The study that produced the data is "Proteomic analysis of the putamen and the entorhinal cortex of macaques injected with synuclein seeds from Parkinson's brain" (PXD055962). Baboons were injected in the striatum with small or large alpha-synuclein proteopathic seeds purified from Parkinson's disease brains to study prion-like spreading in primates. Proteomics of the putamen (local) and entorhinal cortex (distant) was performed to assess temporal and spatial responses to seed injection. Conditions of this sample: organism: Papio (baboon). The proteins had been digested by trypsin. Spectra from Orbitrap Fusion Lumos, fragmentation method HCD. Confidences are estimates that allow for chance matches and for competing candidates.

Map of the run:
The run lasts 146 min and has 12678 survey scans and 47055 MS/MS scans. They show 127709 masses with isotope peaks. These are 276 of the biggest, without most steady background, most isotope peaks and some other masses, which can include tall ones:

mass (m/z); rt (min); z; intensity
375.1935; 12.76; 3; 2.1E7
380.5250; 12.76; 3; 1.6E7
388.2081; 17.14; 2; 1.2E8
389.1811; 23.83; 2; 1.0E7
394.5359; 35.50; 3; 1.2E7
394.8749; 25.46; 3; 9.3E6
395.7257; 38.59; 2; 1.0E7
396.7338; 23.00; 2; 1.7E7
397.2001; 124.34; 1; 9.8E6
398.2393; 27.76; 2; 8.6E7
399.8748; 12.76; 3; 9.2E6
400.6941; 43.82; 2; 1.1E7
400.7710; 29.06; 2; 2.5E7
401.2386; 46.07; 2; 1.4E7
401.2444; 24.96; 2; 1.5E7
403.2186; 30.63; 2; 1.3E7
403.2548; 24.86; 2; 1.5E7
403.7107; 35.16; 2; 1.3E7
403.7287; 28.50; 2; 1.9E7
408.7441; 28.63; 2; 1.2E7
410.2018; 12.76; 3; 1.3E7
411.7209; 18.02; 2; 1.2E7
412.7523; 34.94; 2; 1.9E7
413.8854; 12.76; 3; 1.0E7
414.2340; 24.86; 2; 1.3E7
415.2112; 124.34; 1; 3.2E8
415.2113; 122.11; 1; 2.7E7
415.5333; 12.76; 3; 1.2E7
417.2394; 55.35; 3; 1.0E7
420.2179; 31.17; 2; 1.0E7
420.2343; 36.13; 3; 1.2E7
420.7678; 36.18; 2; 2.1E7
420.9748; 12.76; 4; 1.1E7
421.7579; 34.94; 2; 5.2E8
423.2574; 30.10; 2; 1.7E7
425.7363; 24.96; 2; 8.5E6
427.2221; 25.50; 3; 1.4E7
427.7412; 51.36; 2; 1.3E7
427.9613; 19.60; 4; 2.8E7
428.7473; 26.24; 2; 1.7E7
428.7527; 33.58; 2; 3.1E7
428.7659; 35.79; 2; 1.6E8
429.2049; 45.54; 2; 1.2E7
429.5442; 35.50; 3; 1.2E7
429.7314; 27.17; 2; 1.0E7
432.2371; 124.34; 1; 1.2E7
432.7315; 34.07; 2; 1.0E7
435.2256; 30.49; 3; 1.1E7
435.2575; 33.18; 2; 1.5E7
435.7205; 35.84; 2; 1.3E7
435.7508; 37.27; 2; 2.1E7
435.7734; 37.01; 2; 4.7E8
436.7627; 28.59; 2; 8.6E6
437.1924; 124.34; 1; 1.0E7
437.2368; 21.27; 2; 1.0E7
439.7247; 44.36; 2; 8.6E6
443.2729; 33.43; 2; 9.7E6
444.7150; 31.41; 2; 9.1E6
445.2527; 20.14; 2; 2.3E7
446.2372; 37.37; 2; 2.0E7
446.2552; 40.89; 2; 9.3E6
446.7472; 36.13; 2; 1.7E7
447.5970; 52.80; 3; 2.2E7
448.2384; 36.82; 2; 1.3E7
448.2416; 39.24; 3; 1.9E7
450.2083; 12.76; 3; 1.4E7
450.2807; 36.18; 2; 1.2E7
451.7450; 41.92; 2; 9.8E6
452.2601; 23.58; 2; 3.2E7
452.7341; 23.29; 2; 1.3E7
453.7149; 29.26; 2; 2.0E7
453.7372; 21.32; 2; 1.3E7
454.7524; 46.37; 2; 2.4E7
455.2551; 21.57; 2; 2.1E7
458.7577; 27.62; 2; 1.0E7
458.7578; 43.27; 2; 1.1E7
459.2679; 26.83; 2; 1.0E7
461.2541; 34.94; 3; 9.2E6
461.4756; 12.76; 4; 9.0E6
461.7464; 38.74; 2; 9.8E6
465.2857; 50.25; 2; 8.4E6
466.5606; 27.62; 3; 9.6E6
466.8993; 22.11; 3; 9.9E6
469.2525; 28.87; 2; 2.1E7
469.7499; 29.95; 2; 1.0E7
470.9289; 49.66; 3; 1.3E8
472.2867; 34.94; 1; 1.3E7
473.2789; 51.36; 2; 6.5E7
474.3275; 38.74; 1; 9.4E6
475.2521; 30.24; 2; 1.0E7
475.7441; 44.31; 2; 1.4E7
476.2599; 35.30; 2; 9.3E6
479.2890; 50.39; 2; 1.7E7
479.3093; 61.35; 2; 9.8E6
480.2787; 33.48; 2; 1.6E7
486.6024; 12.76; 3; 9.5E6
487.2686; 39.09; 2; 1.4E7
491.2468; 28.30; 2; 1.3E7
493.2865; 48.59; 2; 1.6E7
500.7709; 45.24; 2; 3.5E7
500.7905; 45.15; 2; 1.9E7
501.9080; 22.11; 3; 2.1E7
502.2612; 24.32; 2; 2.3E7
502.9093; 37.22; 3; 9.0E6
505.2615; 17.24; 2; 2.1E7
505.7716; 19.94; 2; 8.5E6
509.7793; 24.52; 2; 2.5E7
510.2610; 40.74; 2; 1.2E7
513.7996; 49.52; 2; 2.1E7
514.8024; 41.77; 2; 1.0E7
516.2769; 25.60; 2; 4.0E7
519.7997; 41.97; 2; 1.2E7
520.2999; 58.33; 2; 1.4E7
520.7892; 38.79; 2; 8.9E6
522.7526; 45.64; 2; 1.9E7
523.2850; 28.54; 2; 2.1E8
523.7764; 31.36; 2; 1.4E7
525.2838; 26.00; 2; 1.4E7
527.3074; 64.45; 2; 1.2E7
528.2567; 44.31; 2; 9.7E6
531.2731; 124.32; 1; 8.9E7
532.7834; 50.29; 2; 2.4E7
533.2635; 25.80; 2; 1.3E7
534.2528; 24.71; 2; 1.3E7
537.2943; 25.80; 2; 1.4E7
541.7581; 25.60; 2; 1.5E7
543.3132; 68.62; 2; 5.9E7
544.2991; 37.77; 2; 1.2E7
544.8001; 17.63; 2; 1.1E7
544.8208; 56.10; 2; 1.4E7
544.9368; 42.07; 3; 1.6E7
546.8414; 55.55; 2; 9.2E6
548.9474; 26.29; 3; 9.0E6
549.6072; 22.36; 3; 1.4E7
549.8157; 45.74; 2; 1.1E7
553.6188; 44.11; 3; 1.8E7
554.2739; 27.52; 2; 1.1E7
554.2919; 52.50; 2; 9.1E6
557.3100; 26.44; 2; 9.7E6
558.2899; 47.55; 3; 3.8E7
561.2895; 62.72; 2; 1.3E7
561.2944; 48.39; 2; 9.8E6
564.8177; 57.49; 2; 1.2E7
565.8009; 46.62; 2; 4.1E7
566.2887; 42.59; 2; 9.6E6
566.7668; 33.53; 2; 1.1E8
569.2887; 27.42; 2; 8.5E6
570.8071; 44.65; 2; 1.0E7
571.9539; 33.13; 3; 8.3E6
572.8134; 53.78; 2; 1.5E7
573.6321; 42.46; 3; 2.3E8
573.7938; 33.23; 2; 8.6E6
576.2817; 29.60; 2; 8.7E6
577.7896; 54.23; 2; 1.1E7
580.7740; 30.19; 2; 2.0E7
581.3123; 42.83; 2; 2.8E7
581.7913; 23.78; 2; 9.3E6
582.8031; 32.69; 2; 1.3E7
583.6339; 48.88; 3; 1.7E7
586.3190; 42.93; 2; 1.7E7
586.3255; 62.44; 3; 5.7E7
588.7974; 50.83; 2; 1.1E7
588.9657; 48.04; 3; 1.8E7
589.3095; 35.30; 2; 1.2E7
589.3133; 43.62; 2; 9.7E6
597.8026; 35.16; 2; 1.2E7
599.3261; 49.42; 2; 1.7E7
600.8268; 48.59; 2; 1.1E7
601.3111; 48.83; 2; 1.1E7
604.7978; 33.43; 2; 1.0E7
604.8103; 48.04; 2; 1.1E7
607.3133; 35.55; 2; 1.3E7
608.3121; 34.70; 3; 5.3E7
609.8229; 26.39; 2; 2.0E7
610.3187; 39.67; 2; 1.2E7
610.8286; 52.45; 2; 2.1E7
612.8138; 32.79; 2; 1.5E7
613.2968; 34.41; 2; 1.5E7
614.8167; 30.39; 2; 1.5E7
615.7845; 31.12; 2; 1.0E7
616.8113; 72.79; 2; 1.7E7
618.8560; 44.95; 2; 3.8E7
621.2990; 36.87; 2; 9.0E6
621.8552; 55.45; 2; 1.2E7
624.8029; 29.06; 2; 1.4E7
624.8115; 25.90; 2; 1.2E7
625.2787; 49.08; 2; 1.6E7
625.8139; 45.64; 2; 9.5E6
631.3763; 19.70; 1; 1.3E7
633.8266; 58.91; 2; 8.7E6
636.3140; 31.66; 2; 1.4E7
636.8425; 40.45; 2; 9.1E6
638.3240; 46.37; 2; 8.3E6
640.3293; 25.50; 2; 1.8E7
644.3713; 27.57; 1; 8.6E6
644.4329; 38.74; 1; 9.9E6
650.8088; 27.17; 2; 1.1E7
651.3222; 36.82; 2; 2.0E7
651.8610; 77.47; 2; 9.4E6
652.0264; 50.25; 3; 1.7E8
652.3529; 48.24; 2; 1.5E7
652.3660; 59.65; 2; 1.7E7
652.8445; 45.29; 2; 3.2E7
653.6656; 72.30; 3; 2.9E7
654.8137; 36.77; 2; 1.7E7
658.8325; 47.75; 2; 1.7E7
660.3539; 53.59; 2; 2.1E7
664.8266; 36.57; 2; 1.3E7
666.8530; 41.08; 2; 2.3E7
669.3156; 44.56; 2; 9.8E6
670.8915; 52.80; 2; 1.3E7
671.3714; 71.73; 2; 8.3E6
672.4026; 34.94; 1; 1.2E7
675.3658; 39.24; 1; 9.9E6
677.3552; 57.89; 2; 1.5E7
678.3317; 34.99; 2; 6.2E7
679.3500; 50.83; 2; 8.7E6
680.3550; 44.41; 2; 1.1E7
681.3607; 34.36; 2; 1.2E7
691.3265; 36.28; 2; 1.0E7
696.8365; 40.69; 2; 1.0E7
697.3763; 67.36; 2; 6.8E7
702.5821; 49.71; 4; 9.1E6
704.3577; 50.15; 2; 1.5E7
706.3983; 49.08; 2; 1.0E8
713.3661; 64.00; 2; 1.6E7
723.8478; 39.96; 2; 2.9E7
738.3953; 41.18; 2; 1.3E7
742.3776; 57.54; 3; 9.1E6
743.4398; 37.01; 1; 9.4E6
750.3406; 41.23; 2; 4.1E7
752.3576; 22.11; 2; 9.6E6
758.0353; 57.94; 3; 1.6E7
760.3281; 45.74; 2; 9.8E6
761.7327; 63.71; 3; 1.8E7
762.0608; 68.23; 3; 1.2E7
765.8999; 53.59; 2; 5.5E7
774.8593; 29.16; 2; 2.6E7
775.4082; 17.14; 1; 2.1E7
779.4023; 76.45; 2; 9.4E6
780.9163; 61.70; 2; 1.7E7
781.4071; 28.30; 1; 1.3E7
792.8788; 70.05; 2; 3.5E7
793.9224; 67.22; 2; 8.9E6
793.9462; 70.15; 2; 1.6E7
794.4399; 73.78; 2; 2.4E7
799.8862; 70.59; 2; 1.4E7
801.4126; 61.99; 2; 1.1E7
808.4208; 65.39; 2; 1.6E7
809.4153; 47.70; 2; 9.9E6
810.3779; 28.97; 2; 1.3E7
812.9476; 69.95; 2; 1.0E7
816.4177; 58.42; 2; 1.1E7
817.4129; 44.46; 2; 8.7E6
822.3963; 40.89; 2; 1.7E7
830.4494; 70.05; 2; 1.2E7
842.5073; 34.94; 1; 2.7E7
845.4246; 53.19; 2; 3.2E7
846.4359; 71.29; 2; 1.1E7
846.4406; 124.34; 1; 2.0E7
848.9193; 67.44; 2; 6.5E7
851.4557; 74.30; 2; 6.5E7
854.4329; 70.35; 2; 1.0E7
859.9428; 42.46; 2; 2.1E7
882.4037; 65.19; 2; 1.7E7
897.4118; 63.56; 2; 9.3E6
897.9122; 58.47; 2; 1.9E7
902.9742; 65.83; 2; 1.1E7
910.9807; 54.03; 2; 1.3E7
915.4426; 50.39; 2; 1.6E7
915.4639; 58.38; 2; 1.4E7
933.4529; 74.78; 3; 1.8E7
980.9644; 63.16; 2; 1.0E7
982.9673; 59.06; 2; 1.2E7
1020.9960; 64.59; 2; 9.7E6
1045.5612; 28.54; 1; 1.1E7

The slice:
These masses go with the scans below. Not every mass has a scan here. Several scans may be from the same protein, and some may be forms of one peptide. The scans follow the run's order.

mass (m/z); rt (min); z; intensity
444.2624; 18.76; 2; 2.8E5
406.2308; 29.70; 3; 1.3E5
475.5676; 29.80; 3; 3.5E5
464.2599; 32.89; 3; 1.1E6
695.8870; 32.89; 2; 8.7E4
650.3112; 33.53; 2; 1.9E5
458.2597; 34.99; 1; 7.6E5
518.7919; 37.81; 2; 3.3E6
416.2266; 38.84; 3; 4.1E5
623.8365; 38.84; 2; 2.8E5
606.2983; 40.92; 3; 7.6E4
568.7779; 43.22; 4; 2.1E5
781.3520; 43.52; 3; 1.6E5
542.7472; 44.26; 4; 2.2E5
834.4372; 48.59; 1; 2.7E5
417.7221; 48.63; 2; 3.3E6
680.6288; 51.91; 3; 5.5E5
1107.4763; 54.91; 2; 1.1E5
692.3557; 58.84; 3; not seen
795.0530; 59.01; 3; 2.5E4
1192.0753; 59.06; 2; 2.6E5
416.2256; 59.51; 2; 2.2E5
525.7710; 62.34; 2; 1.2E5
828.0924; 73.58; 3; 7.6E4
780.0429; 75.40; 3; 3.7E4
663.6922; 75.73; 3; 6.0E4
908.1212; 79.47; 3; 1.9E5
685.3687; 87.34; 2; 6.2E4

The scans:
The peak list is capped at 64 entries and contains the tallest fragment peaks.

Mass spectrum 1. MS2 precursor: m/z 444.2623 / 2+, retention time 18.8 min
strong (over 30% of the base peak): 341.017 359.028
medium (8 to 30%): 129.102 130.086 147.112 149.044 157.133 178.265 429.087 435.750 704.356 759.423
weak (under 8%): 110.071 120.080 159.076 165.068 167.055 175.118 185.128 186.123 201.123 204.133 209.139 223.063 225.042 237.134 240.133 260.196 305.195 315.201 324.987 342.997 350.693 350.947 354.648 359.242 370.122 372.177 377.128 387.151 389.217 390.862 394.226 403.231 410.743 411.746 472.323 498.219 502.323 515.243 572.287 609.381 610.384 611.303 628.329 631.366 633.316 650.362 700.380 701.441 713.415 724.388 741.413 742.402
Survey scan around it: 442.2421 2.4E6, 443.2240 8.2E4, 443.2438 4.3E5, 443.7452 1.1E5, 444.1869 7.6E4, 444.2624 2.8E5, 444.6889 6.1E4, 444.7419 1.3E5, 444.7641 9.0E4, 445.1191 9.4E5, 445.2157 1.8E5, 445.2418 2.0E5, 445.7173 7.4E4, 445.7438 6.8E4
Peptide call: KQEELLK
Certainty: high, 98%
Ion assignments: y1-H2O = 129.102, y1 = 147.112, precursor-NH3++ = 435.750, y1-NH3 = 130.086, y6 = 759.423, y6-NH3 = 742.402, b5 = 628.329, y5 = 631.366, b6 = 741.413, y2 = 260.196, b2-NH3 = 240.133, b4-NH3 = 498.219, b5-NH3 = 611.303, b4 = 515.243, y4 = 502.323, a6 = 713.415, b6-NH3 = 724.388

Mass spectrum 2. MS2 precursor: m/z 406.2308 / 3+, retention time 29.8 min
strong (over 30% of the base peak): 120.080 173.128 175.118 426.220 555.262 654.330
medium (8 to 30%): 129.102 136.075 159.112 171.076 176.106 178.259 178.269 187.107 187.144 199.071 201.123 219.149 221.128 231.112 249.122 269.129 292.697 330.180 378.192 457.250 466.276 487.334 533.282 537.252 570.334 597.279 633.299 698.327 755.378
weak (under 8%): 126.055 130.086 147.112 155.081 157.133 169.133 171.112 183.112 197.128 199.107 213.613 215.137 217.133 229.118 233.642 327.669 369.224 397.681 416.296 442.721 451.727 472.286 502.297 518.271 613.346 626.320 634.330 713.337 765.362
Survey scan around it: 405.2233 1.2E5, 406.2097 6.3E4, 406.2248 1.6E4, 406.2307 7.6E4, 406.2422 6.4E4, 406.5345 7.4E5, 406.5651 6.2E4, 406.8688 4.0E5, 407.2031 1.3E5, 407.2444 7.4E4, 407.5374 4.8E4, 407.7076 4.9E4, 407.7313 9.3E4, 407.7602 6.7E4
Peptide call: DVFRDPALKR
Certainty: medium, 80%
Ion assignments: imm(F) = 120.080, y1 = 175.118, a2 = 187.107, y5++ = 292.697, b5 = 633.299, y4 = 487.334, y3 = 416.296, b4 = 518.271
Likely co-fragmented peptide: ESVFTVEGGHR, 3+, precursor 406.53. Ions: y4 = 426.220, y5 = 555.262, y6 = 654.330, y7 = 755.378

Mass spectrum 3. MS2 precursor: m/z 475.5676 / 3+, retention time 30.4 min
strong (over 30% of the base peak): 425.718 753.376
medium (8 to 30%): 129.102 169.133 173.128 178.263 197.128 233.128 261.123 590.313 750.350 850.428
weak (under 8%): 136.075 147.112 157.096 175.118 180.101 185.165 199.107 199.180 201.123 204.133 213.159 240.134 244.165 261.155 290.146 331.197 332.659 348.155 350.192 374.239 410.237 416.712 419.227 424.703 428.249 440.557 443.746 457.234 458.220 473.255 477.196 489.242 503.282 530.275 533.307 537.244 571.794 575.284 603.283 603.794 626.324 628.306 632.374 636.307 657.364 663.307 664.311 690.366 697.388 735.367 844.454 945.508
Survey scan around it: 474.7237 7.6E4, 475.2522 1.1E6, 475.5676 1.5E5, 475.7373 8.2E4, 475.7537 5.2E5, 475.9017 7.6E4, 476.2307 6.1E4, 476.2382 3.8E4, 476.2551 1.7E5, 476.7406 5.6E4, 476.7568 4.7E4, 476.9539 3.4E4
Peptide call: (+57.02)-IMNTFSVM(+15.99)PSPK
Certainty: very low, 35%
Ion assignments: y1-H2O = 129.102, y4 = 428.249, b5 = 664.311, y2 = 244.165, y1 = 147.112, y8-CH4SO = 844.454, y5 = 575.284, y3 = 331.197, y9-CH4SO = 945.508, y4-H2O = 410.237, y3-H2O++ = 157.096, y7-CH4SO = 697.388

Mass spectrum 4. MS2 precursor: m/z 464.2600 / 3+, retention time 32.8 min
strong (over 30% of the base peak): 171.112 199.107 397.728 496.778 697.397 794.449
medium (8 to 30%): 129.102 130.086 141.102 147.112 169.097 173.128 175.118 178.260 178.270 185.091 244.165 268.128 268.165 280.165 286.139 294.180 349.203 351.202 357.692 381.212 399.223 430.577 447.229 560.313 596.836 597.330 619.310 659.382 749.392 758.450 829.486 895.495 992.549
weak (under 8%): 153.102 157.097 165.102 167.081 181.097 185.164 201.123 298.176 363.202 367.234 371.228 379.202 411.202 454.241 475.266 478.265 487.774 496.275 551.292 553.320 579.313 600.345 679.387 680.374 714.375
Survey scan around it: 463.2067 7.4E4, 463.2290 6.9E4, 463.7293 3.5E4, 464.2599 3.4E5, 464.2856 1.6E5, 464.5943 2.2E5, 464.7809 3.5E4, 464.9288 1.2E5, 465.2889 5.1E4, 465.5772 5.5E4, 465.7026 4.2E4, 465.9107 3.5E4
Peptide call: TPSLPTPPAREPK
Certainty: high, 98%
Ion assignments: y7++ = 397.728, y7 = 794.449, y6 = 697.397, a2 = 171.112, b2 = 199.107, y9++ = 496.778, y2 = 244.165, int. PA = 169.097, y12+++ = 430.577, int. SL-CO = 173.128, y1-H2O = 129.102, y1 = 147.112, y9 = 992.549, int. PA-CO = 141.102, b3-H2O = 268.128, b4-H2O = 381.212, b3 = 286.139, b4 = 399.223, int. PS = 185.091, y6++ = 349.203, int. PSL-H2O = 280.165, y11++ = 596.836, y8 = 895.495, y1-NH3 = 130.086, int. PPARE = 551.292, y10++ = 553.320, int. PS-H2O = 167.081, int. PSL = 298.176, b2-H2O = 181.097, y6-NH3 = 680.374, b6-H2O = 579.313, y5 = 600.345, b5 = 496.275, b5-H2O = 478.265, a4 = 371.228, int. PARE = 454.241, int. SL = 201.123, y9-H2O++ = 487.774, y6-H2O = 679.387, int. PS-CO = 157.097

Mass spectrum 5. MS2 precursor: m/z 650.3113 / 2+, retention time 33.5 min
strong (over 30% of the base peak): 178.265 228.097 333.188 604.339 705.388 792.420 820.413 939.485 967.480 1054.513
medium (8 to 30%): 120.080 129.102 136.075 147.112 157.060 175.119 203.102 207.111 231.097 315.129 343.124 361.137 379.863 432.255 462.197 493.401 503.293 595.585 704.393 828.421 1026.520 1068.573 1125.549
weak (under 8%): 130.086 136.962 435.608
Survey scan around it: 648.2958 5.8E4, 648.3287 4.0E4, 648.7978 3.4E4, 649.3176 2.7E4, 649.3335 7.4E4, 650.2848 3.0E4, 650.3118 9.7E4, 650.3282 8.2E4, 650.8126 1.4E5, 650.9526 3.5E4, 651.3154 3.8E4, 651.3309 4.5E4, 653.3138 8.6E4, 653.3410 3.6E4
Peptide call: SSAS(+27.99)FSTTAVSAR
Certainty: low, 55%
Competing matches: SSASFS(+27.99)TTAVSAR, very low, 35%
Ion assignments, assuming the first: y8 = 792.420, y7 = 705.388, y9 = 939.485, b3-H2O = 228.097, y6 = 604.339, y10 = 1054.513, y3 = 333.188, y1 = 175.119, y11 = 1125.549, y4 = 432.255, b2-H2O = 157.060, y5 = 503.293, imm(F) = 120.080, b4-H2O = 343.124, int. TT = 203.102, b4 = 361.137

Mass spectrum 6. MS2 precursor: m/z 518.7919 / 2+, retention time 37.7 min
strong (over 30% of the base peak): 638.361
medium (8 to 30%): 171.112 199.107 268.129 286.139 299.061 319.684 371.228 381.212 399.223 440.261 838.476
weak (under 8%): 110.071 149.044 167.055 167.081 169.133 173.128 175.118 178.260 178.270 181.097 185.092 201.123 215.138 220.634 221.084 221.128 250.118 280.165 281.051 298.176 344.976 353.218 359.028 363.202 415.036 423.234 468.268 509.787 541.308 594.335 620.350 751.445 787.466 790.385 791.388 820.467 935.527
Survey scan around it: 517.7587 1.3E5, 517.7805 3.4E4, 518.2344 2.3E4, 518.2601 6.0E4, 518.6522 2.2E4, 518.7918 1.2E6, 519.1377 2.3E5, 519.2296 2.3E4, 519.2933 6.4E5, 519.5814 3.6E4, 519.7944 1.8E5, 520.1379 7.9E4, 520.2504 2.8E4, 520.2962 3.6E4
Relative to scan 4, the neutral mass is about 354.19 Da lighter. Shared peaks include scan 4's b2, b3 and b4. Shifted by that mass, divided by the ion's charge: scan 4's y7 to 440.261 (y4 here), y8 to 541.308 (y5 here), y9 to 638.361 (y6 here), y9++ to 319.684 (y6++ here).
Peptide call: TPSLPTPPAR
Certainty: high, 99%
Ion assignments: y6 = 638.361, y8 = 838.476, b2 = 199.107, b3-H2O = 268.129, b4-H2O = 381.212, b3 = 286.139, y4 = 440.261, y6++ = 319.684, a2 = 171.112, a4 = 371.228, b4 = 399.223, y9++ = 468.268, y7 = 751.445, int. PSL-H2O = 280.165, y6-H2O = 620.350, y5 = 541.308, int. PSL = 298.176, int. SL-CO = 173.128, precursor-H2O++ = 509.787, int. PS = 185.092, y1 = 175.118, y4-NH3 = 423.234, int. PS-H2O = 167.081, y8-H2O = 820.467, b2-H2O = 181.097, int. SL = 201.123, y9 = 935.527

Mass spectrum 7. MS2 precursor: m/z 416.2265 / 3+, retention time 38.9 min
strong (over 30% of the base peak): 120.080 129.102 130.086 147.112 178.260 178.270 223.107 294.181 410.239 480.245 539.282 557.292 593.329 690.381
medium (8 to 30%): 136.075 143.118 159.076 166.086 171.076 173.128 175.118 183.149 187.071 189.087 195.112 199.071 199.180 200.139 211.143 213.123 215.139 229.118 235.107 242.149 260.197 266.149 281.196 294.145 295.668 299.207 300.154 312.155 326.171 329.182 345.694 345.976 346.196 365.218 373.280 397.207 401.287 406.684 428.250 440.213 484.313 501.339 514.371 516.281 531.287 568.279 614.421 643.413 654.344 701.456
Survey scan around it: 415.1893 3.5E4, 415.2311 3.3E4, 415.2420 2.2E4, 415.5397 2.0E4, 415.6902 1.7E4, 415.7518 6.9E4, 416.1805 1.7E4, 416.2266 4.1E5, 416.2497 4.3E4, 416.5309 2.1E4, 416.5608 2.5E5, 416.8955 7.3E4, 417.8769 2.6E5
Peptide call: KAVEEPLN(+0.98)AFK
Certainty: high, 99%
Ion assignments: y4 = 480.245, y1 = 147.112, b5 = 557.292, imm(F) = 120.080, y1-H2O = 129.102, y1-NH3 = 130.086, y6 = 690.381, y2 = 294.181, y5 = 593.329, b5-H2O = 539.282, b4-H2O = 410.239, b4 = 428.250, y3 = 365.218, int. PL-CO = 183.149, int. PLN(+0.98) = 326.171, b3 = 299.207, y6++ = 345.694, int. VE = 229.118, int. N(+0.98)A-CO = 159.076, int. AVE = 300.154, int. N(+0.98)A = 187.071, b2 = 200.139, b6 = 654.344, int. PLN(+0.98)A = 397.207, int. PL = 211.143, b3-H2O = 281.196

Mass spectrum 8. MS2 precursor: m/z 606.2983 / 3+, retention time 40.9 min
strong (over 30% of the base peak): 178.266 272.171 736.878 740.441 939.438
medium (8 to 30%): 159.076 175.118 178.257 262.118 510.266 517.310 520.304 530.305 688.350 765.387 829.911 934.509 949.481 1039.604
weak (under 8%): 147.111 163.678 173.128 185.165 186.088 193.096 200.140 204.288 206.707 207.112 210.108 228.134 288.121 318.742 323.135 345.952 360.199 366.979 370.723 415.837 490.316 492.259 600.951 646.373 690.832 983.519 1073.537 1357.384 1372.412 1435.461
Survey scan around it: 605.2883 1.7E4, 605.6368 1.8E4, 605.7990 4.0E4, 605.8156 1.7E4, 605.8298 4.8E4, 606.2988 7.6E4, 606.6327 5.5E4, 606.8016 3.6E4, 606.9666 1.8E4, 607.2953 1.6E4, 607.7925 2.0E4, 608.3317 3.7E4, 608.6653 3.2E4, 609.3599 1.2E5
Peptide call: SAEGPGGLEPGLEEYRR
Certainty: fairly high, 90%
Ion assignments: y13++ = 736.878, y14++ = 765.387, b2 = 159.076, y8++ = 510.266, y15++ = 829.911, y12++ = 688.350, y1 = 175.118, int. GGL = 228.134, b3 = 288.121

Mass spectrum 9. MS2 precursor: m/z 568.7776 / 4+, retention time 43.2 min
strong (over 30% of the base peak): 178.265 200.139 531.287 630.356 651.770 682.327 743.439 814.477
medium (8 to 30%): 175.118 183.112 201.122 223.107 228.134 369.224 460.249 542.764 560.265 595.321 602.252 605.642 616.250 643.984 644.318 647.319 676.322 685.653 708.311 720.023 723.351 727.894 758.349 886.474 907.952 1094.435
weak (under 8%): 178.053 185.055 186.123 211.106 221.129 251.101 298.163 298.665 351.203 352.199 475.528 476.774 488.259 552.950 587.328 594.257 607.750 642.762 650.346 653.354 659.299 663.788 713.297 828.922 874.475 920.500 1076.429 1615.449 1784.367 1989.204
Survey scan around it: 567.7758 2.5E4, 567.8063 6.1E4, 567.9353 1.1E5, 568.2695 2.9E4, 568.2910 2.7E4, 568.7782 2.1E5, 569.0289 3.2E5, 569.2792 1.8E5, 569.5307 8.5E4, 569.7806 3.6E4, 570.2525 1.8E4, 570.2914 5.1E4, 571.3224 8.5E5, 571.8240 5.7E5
Peptide call: NIDDGTSDRPYSHALVAGIDR
Certainty: high, 99%
Ion assignments: a2 = 200.139, y19+++ = 682.327, y5 = 531.287, y6 = 630.356, y7 = 743.439, y8 = 814.477, y4 = 460.249, y18+++ 13C = 644.318, int. YS-CO = 223.107, b6 = 616.250, y17+++ = 605.642, y18+++ = 643.984, y1 = 175.118, b2 = 228.134, y17++ = 907.952, y20+++ = 720.023, y13++ = 727.894, y15++ = 828.922, y15+++ = 552.950, int. YS = 251.101, b2-NH3 = 211.106

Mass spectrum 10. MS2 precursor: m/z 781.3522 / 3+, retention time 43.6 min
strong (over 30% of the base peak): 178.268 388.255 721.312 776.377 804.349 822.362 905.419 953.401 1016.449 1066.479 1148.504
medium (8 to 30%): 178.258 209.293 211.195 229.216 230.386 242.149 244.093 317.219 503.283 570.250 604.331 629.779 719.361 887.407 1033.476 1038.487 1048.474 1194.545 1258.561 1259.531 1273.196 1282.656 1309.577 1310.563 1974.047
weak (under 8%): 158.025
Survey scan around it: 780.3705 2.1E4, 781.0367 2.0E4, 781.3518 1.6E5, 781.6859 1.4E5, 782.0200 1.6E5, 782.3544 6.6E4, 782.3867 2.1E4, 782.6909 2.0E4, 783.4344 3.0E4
Peptide call: KDQEGYTMLQDQEGDTDAGLK
Certainty: high, 99%
Ion assignments: y8 = 776.377, b8 = 953.401, y11 = 1148.504, y9 = 905.419, b7 = 822.362, y4 = 388.255, y10-NH3 = 1016.449, b9 = 1066.479, b6 = 721.312, b7-H2O = 804.349, y6 = 604.331, b10 = 1194.545, int. LQ = 242.149, y3 = 317.219, y10 = 1033.476, y12-NH3 = 1259.531, int. DQ = 244.093, y12-H2O++ = 629.779, b9-H2O = 1048.474, y9-H2O = 887.407, y7 = 719.361, y5 = 503.283, a9 = 1038.487, b11 = 1309.577, y12-H2O = 1258.561

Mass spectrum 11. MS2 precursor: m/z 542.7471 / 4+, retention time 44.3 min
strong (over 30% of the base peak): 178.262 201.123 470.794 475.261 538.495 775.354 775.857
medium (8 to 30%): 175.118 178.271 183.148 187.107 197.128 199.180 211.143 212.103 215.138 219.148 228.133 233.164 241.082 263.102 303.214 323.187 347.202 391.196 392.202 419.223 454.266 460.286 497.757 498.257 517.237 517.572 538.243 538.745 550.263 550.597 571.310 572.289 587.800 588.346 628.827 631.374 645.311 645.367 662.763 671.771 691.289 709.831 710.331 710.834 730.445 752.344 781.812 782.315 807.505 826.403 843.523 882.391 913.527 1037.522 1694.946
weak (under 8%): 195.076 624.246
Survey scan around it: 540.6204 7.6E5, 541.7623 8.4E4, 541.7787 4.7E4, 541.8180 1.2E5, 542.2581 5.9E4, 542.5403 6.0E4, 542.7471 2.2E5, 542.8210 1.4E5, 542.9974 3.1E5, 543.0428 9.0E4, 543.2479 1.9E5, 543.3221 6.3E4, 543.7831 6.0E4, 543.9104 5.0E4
Peptide call: QEFDVMEDHAGTYGLGDRK
Certainty: high, 99%
Ion assignments: y4 = 475.261, precursor-NH3++++ = 538.495, y14++ 13C = 775.857, y14++ = 775.354, precursor-NH3++++ 13C = 538.745, precursor-H2O++++ = 538.243, y6 = 645.367, y5 = 588.346, b2-NH3 = 241.082, b14-NH3++ = 782.315, y12++ = 645.311, y13++ 13C2 = 710.834, y13++ 13C = 710.331, y11++ = 587.800, y14+++ = 517.237, y10 = 1037.522, y15+++ 13C = 550.597, y2 = 303.214, b14-H2O++ = 781.812, b12-H2O++ = 671.771, y13++ = 709.831, y11+++ = 392.202, y6++ = 323.187, int. GLG = 228.133, int. YGLG = 391.196, y16++ = 882.391, y5-NH3 = 571.310, y15+++ = 550.263

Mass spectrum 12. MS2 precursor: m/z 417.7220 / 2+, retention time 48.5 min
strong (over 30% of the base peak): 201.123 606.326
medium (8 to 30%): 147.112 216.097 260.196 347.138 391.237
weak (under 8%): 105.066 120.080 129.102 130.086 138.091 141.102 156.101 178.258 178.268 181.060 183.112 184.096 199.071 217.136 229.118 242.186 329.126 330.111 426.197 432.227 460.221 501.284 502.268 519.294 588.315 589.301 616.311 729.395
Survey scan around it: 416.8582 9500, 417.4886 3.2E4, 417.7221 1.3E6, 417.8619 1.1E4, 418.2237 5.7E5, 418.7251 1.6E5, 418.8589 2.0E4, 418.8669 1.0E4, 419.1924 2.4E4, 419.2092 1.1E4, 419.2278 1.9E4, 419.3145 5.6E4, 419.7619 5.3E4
Peptide call: DLSQMLK
Certainty: high, 98%
Ion assignments: a2 = 201.123, y5 = 606.326, int. SQ = 216.097, int. SQM = 347.138, y2 = 260.196, y3 = 391.237, y1 = 147.112, b2 = 229.118, y1-H2O = 129.102, y1-NH3 = 130.086, y4-NH3 = 502.268, y4 = 519.294, int. LSQM = 460.221, y4-H2O = 501.284, y2-H2O = 242.186, y5-NH3 = 589.301, y5-H2O = 588.315, b4-H2O = 426.197, int. SQM-H2O = 329.126

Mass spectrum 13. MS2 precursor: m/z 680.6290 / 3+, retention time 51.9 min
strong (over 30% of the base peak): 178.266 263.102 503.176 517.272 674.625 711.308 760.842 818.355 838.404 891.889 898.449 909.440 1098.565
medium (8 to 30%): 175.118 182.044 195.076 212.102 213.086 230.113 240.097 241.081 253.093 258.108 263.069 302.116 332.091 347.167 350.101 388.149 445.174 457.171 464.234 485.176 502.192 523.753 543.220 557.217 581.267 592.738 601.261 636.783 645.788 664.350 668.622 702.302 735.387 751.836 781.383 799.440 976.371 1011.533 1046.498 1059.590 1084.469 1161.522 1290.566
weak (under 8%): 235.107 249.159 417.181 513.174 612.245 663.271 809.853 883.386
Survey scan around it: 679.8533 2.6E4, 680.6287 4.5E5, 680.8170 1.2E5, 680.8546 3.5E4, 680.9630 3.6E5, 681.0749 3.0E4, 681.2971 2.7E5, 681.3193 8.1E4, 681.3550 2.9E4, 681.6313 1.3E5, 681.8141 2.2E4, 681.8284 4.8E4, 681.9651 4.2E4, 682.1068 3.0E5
Compared with scan 11, the neutral mass is about 128.09 Da lighter. Moved by the same mass, divided by the ion's charge: scan 11's y2 to 175.118 (y1 here), y4 to 347.167 (y3 here), y6 to 517.272 (y5 here), y10 to 909.440 (y9 here), y11++ to 523.753 (y10++ here).
Peptide call: QEFDVMEDHAGTYGLGDR
Certainty: high, 99%
Ion assignments: y8 = 838.404, y13++ = 711.308, y9 = 909.440, precursor-H2O+++ = 674.625, y16++ = 891.889, y15++ = 818.355, int. FD = 263.102, y14++ = 760.842, b4-NH3 = 503.176, y5 = 517.272, y10++ = 523.753, y1 = 175.118, b8-H2O = 976.371, y12++ = 645.788, b9-H2O++ = 557.217, y11++ = 581.267, b2 = 258.108, a2 = 230.113, b2-H2O = 240.097, y7 = 781.383, y10 = 1046.498, b2-NH3 = 241.081, y3 = 347.167, y12-H2O++ = 636.783, b3-NH3 = 388.149, y11 = 1161.522, y13-H2O++ = 702.302, b4-H2O = 502.192, y12 = 1290.566, b10-H2O++ = 592.738, b5-H2O = 601.261, y14-H2O++ = 751.836, int. DH = 253.093, int. FD-CO = 235.107, int. MEDH = 513.174

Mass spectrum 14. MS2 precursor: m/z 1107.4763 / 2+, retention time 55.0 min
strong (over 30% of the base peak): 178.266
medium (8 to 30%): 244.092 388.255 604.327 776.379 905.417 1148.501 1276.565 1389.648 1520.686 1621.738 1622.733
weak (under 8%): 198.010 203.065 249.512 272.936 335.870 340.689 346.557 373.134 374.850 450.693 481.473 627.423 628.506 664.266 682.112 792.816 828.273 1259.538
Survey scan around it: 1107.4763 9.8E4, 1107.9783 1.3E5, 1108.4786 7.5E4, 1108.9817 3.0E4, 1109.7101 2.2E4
Relative to scan 10, this peptide measures about 128.10 Da lighter. Shared peaks include that scan's y4, y6, y8, y9 and y11.
Peptide call: DQEGYTMLQDQEGDTDAGLK
Certainty: high, 99%
Ion assignments: y13 = 1389.648, y11 = 1148.501, y4 = 388.255, y8 = 776.379, y15 13C = 1622.733, y12 = 1276.565, y15 = 1621.738, b2 = 244.092, y14 = 1520.686, y6 = 604.327, y9 = 905.417, b3 = 373.134, y12-NH3 = 1259.538

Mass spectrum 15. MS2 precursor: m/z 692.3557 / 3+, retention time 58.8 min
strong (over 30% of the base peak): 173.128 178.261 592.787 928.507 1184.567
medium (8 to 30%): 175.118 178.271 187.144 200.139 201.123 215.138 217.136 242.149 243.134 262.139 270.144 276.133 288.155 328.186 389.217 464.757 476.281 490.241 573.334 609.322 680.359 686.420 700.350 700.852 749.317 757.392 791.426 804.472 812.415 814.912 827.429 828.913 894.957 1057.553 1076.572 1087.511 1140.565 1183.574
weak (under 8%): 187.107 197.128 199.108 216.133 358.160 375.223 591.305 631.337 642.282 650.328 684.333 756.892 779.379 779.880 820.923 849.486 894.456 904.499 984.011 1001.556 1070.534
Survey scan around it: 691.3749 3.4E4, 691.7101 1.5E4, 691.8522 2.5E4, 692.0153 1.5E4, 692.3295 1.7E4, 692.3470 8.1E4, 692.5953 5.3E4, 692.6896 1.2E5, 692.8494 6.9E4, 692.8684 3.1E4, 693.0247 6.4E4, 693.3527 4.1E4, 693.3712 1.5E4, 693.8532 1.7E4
Peptide call: SSIFQISKPPLQSGDWER
Certainty: high, 99%
Ion assignments: y10++ = 592.787, y10 = 1184.567, b3-H2O = 270.144, y12++ 13C = 700.852, y15++ 13C = 894.957, y9 = 1087.511, y12++ = 700.350, y3 = 490.241, int. IFQ = 389.217, y13++ 13C = 757.392, y6 = 749.317, y1 = 175.118, y14-NH3++ = 812.415, b3 = 288.155, y15++ = 894.456, y13++ = 756.892, y14++ = 820.923
Likely co-fragmented peptide: SLNNQFASFIDK, 2+, precursor 692.35. Ions: b2 = 201.123, y2 = 262.139, y3 = 375.223, y5 = 609.322, y6 = 680.359, y7 = 827.429, y10 = 1183.574

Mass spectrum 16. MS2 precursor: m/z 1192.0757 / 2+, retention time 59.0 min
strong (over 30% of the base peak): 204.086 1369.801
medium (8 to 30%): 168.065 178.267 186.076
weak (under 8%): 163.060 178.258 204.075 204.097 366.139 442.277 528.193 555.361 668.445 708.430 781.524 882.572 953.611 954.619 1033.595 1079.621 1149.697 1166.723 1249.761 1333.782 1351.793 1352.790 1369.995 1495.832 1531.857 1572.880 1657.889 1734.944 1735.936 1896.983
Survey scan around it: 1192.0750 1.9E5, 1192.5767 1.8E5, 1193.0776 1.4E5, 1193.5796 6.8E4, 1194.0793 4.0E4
Peptide call: VN(+1216.42)ATLLLGPLR
Certainty: fairly high, 90%
Ion assignments: Y1 = 1369.801, oxonium HexNAc = 204.086, oxonium HexNAc-H2O = 186.076, oxonium HexNAc-2H2O = 168.065, Y0 = 1166.723, Y2 = 1572.880, y4 = 442.277, oxonium HexHexNAc = 366.139, y6 = 668.445, y5 = 555.361, Y4 = 1896.983, Y3 13C = 1735.936, y8 = 882.572, oxonium Hex2HexNAc = 528.193, y9 13C = 954.619, y9 = 953.611, Y3 = 1734.944, b7-NH3 = 708.430, y7 = 781.524

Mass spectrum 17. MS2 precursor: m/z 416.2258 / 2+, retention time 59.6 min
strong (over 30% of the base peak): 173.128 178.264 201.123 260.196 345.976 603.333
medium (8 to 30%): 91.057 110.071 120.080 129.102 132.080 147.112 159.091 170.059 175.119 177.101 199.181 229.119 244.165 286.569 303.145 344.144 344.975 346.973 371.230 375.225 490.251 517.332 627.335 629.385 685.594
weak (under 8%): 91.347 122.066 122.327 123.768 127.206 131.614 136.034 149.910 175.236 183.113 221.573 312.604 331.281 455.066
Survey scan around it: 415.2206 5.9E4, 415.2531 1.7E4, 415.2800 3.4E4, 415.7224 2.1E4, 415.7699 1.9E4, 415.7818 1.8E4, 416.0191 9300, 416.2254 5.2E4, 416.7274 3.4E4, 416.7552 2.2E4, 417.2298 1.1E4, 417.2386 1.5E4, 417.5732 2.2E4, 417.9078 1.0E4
Peptide call: DLLDDLK
Certainty: low, 50%
Competing matches: DLIDDLK, low, 50%
Ion assignments, assuming the first: a2 = 201.123, y5 = 603.333, y2 = 260.196, y4 = 490.251, int. LDD = 344.144, y1-H2O = 129.102, y1 = 147.112, y3 = 375.225, b2 = 229.119

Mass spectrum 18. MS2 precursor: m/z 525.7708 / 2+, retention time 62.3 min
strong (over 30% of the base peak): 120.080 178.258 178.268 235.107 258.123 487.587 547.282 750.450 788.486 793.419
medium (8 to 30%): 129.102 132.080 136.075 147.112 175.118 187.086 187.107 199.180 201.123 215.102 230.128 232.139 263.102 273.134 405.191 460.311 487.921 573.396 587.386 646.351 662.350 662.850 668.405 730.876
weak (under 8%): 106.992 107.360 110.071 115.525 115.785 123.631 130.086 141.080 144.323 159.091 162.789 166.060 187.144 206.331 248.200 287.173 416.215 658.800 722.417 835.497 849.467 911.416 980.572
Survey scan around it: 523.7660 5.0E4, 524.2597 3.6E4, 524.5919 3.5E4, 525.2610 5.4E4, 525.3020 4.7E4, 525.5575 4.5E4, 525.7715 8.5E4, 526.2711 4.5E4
Peptide call: AWFVSLDGR
Certainty: high, 99%
Ion assignments: y7 = 793.419, b2 = 258.123, imm(F) = 120.080, y5 = 547.282, y6 = 646.351, a2 = 230.128, y2 = 232.139, y1 = 175.118, b3 = 405.191, imm(W) = 159.091

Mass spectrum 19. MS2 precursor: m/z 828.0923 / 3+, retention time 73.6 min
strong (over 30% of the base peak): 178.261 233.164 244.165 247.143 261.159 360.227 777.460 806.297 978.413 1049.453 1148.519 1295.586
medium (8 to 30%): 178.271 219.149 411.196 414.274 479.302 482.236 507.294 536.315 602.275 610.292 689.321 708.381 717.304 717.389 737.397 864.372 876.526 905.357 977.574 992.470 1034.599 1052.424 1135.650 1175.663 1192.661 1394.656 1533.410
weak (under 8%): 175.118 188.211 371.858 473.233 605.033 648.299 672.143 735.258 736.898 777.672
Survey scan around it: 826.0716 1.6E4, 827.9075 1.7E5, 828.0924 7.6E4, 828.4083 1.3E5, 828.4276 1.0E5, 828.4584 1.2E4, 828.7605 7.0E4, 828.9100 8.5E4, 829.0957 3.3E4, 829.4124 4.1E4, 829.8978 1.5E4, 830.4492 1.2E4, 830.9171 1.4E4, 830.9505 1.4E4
Peptide call: AGGPGAAAGPGEVGPGSGTGTVLQFLTR
Certainty: fairly high, 90%
Ion assignments: y6 = 777.460, y9 = 1034.599, y7 = 876.526, b6 = 411.196, y11 = 1192.661, y8 = 977.574, y14++ = 717.389, y14-H2O++ = 708.381, b13 = 992.470, b7 = 482.236, y15-NH3++ = 737.397, y4 = 536.315, b9 = 610.292, y10 = 1135.650, y15-H2O++ = 736.898, y1 = 175.118
Likely co-fragmented peptide: FLVFVANFDENDPK, 2+, precursor 827.91. Ions: y2 = 244.165, b2 = 261.159, b3 = 360.227, y4 = 473.233, b4 = 507.294, y5 = 602.275, y6 = 717.304, y7 = 864.372, y8 = 978.413, y9 = 1049.453, y10 = 1148.519, y11 = 1295.586, y12 = 1394.656

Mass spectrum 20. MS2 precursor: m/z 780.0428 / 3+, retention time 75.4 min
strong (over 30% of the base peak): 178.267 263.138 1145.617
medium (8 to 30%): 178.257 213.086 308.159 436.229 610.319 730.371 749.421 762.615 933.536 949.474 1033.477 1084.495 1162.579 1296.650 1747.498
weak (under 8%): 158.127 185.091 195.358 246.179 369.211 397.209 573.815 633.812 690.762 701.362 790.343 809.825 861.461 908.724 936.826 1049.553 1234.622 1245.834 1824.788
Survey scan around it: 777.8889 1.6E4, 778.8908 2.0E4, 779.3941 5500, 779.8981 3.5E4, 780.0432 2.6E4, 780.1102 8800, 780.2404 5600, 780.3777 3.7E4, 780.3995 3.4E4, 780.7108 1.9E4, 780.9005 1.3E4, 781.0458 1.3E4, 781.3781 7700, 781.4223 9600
Peptide call: AAH(+57.02)VFFTDSC(+57.02)PDALFNELVK
Certainty: very low, 25%
Competing matches: (+57.02)-AAHVFFTDSC(+57.02)PDALFNELVK, very low, 15%
Ion assignments, assuming the first: y10 = 1145.617, b9 = 1033.477, b4 = 436.229, y6 = 749.421, b6 = 730.371, y8 = 933.536, int. PDAL = 397.209, y2 = 246.179

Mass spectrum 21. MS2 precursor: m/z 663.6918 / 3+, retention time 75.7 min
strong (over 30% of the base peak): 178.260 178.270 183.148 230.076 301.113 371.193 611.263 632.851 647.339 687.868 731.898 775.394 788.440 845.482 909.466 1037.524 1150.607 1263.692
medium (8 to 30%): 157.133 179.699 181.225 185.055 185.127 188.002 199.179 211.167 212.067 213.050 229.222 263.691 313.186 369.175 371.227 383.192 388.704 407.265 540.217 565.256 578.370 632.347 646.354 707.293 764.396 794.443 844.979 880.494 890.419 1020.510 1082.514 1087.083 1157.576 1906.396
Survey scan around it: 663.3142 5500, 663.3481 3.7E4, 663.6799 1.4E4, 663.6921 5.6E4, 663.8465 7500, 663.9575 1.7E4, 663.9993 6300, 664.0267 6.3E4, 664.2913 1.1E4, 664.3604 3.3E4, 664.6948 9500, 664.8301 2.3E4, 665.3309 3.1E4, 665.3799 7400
Peptide call: DNALLAQLIQDK(+57.02)LDAYK
Certainty: low, 50%
Competing matches: DNALLAQLIQDKLDAYK(+57.02), very low, 15%; DNALLAQLIQDKLD(+57.02)AYK, very low, 10%
Ion assignments, assuming the first: b2 = 230.076, b3 = 301.113, y13++ = 788.440, y9 = 1150.607, y8 = 1037.524, y12++ = 731.898, y7 = 909.466, y14++ 13C = 845.482, y11-NH3++ = 687.868, y10 = 1263.692, int. LAQ = 313.186, b2-H2O = 212.067, y15++ = 880.494, y10++ = 632.347, y14++ = 844.979, y6 = 794.443, b2-NH3 = 213.050

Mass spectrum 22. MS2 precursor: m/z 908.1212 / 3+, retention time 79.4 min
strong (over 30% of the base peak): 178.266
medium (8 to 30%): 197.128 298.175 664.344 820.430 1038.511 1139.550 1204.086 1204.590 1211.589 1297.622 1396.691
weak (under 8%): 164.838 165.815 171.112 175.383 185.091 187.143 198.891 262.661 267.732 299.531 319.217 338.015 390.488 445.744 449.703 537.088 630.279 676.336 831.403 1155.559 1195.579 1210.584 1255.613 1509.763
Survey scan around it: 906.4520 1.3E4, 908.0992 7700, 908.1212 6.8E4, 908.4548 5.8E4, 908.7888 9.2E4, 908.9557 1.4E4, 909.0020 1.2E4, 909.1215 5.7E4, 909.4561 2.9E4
Peptide call: LTTPTYGDLNHLVSATMSGVTTC(+57.02)LR(+14.02)
Certainty: very low, 35%
Ion assignments: y22++ 13C = 1204.590, y12 = 1297.622, b3-H2O = 298.175, y5 = 664.344, b2-H2O = 197.128, y22++ = 1204.086, y13 = 1396.691, y7 = 820.430, y10 = 1139.550, y9 = 1038.511, y11 13C = 1211.589, b11-H2O = 1195.579, y14 = 1509.763, y11 = 1210.584, y21++ = 1155.559, a2 = 187.143

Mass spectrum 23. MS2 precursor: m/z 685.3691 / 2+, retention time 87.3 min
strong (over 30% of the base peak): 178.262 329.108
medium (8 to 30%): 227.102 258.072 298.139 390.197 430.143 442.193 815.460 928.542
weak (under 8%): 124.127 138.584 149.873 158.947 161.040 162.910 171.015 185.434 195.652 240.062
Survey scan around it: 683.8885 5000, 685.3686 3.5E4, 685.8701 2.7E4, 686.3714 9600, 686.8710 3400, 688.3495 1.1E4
Peptide call: (+27.99)-DNALLAQLIQDK
Certainty: low, 40%
Ion assignments: b3 = 329.108, y8 = 928.542, y7 = 815.460, b4 = 442.193, b2 = 258.072, y3 = 390.197, b2-H2O = 240.062

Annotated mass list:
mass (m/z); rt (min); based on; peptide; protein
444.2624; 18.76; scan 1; KQEELLK; PDCD6IP
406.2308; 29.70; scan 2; DVFRDPALKR (uncertain); 60S ribosomal protein L27 (A0A096P5W7), if the peptide is right
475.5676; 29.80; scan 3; (+57.02)-IMNTFSVM(+15.99)PSPK (only a guess); a variant or close relative of TUBB4B, if the peptide is right
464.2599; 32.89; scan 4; TPSLPTPPAREPK; MAPT
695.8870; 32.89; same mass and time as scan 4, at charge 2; TPSLPTPPAREPK; MAPT
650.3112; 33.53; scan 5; SSAS(+27.99)FSTTAVSAR (site uncertain); STXBP1
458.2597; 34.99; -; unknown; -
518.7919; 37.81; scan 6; TPSLPTPPAR; MAPT
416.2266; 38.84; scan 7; KAVEEPLN(+0.98)AFK; CD47
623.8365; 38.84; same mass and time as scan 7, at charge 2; KAVEEPLN(+0.98)AFK; CD47
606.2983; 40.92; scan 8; SAEGPGGLEPGLEEYRR; FAM171A2
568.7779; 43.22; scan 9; NIDDGTSDRPYSHALVAGIDR; 60S ribosomal protein L27 (A0A096P5W7)
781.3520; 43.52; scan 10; KDQEGYTMLQDQEGDTDAGLK; MAPT
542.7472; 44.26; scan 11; QEFDVMEDHAGTYGLGDRK; MAPT
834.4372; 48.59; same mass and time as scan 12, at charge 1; DLSQMLK; STXBP1
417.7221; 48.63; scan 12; DLSQMLK; STXBP1
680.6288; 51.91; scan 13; QEFDVMEDHAGTYGLGDR; MAPT
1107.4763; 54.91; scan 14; DQEGYTMLQDQEGDTDAGLK; MAPT
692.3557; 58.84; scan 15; SSIFQISKPPLQSGDWER; RGS7BP
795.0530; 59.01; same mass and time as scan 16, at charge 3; VN(+1216.42)ATLLLGPLR; NCAN
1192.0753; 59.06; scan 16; VN(+1216.42)ATLLLGPLR; NCAN
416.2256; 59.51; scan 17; DLLDDLK (I or L uncertain); ANXA5
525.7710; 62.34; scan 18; AWFVSLDGR; FAM171A2
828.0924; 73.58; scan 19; AGGPGAAAGPGEVGPGSGTGTVLQFLTR; CACN subunit beta associated regulatory protein (A0A2I3M2F3)
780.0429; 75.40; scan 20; AAH(+57.02)VFFTDSC(+57.02)PDALFNELVK (only a guess); STXBP1, if the peptide is right
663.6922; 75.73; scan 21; DNALLAQLIQDK(+57.02)LDAYK (only a guess); STXBP1, if the peptide is right
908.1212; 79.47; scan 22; LTTPTYGDLNHLVSATMSGVTTC(+57.02)LR(+14.02) (only a guess); TUBB4B, if the peptide is right
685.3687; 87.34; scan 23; (+27.99)-DNALLAQLIQDK (only a guess); STXBP1, if the peptide is right

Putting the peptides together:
- Scans 4, 6, 10, 11, 13 and 14: 6 peptides of Microtubule-associated protein (MAPT, A0A2I3LT85, Papio anubis). These scans cover residues 6-44 and 212-224 of its 441 residues.
- Scans 5 and 12: 2 peptides of Syntaxin-binding protein 1 (STXBP1, A0A2I3MJQ0, Papio anubis). These scans cover residues 326-332 and 506-518 of its 594 residues. Scans 20, 21 and 23 may belong here too.
- Scans 8 and 18: 2 peptides of Family with sequence similarity 171 member A2 (FAM171A2, A0A8I5NYV6, Papio anubis). These scans cover residues 458-474 and 665-673 of its 838 residues.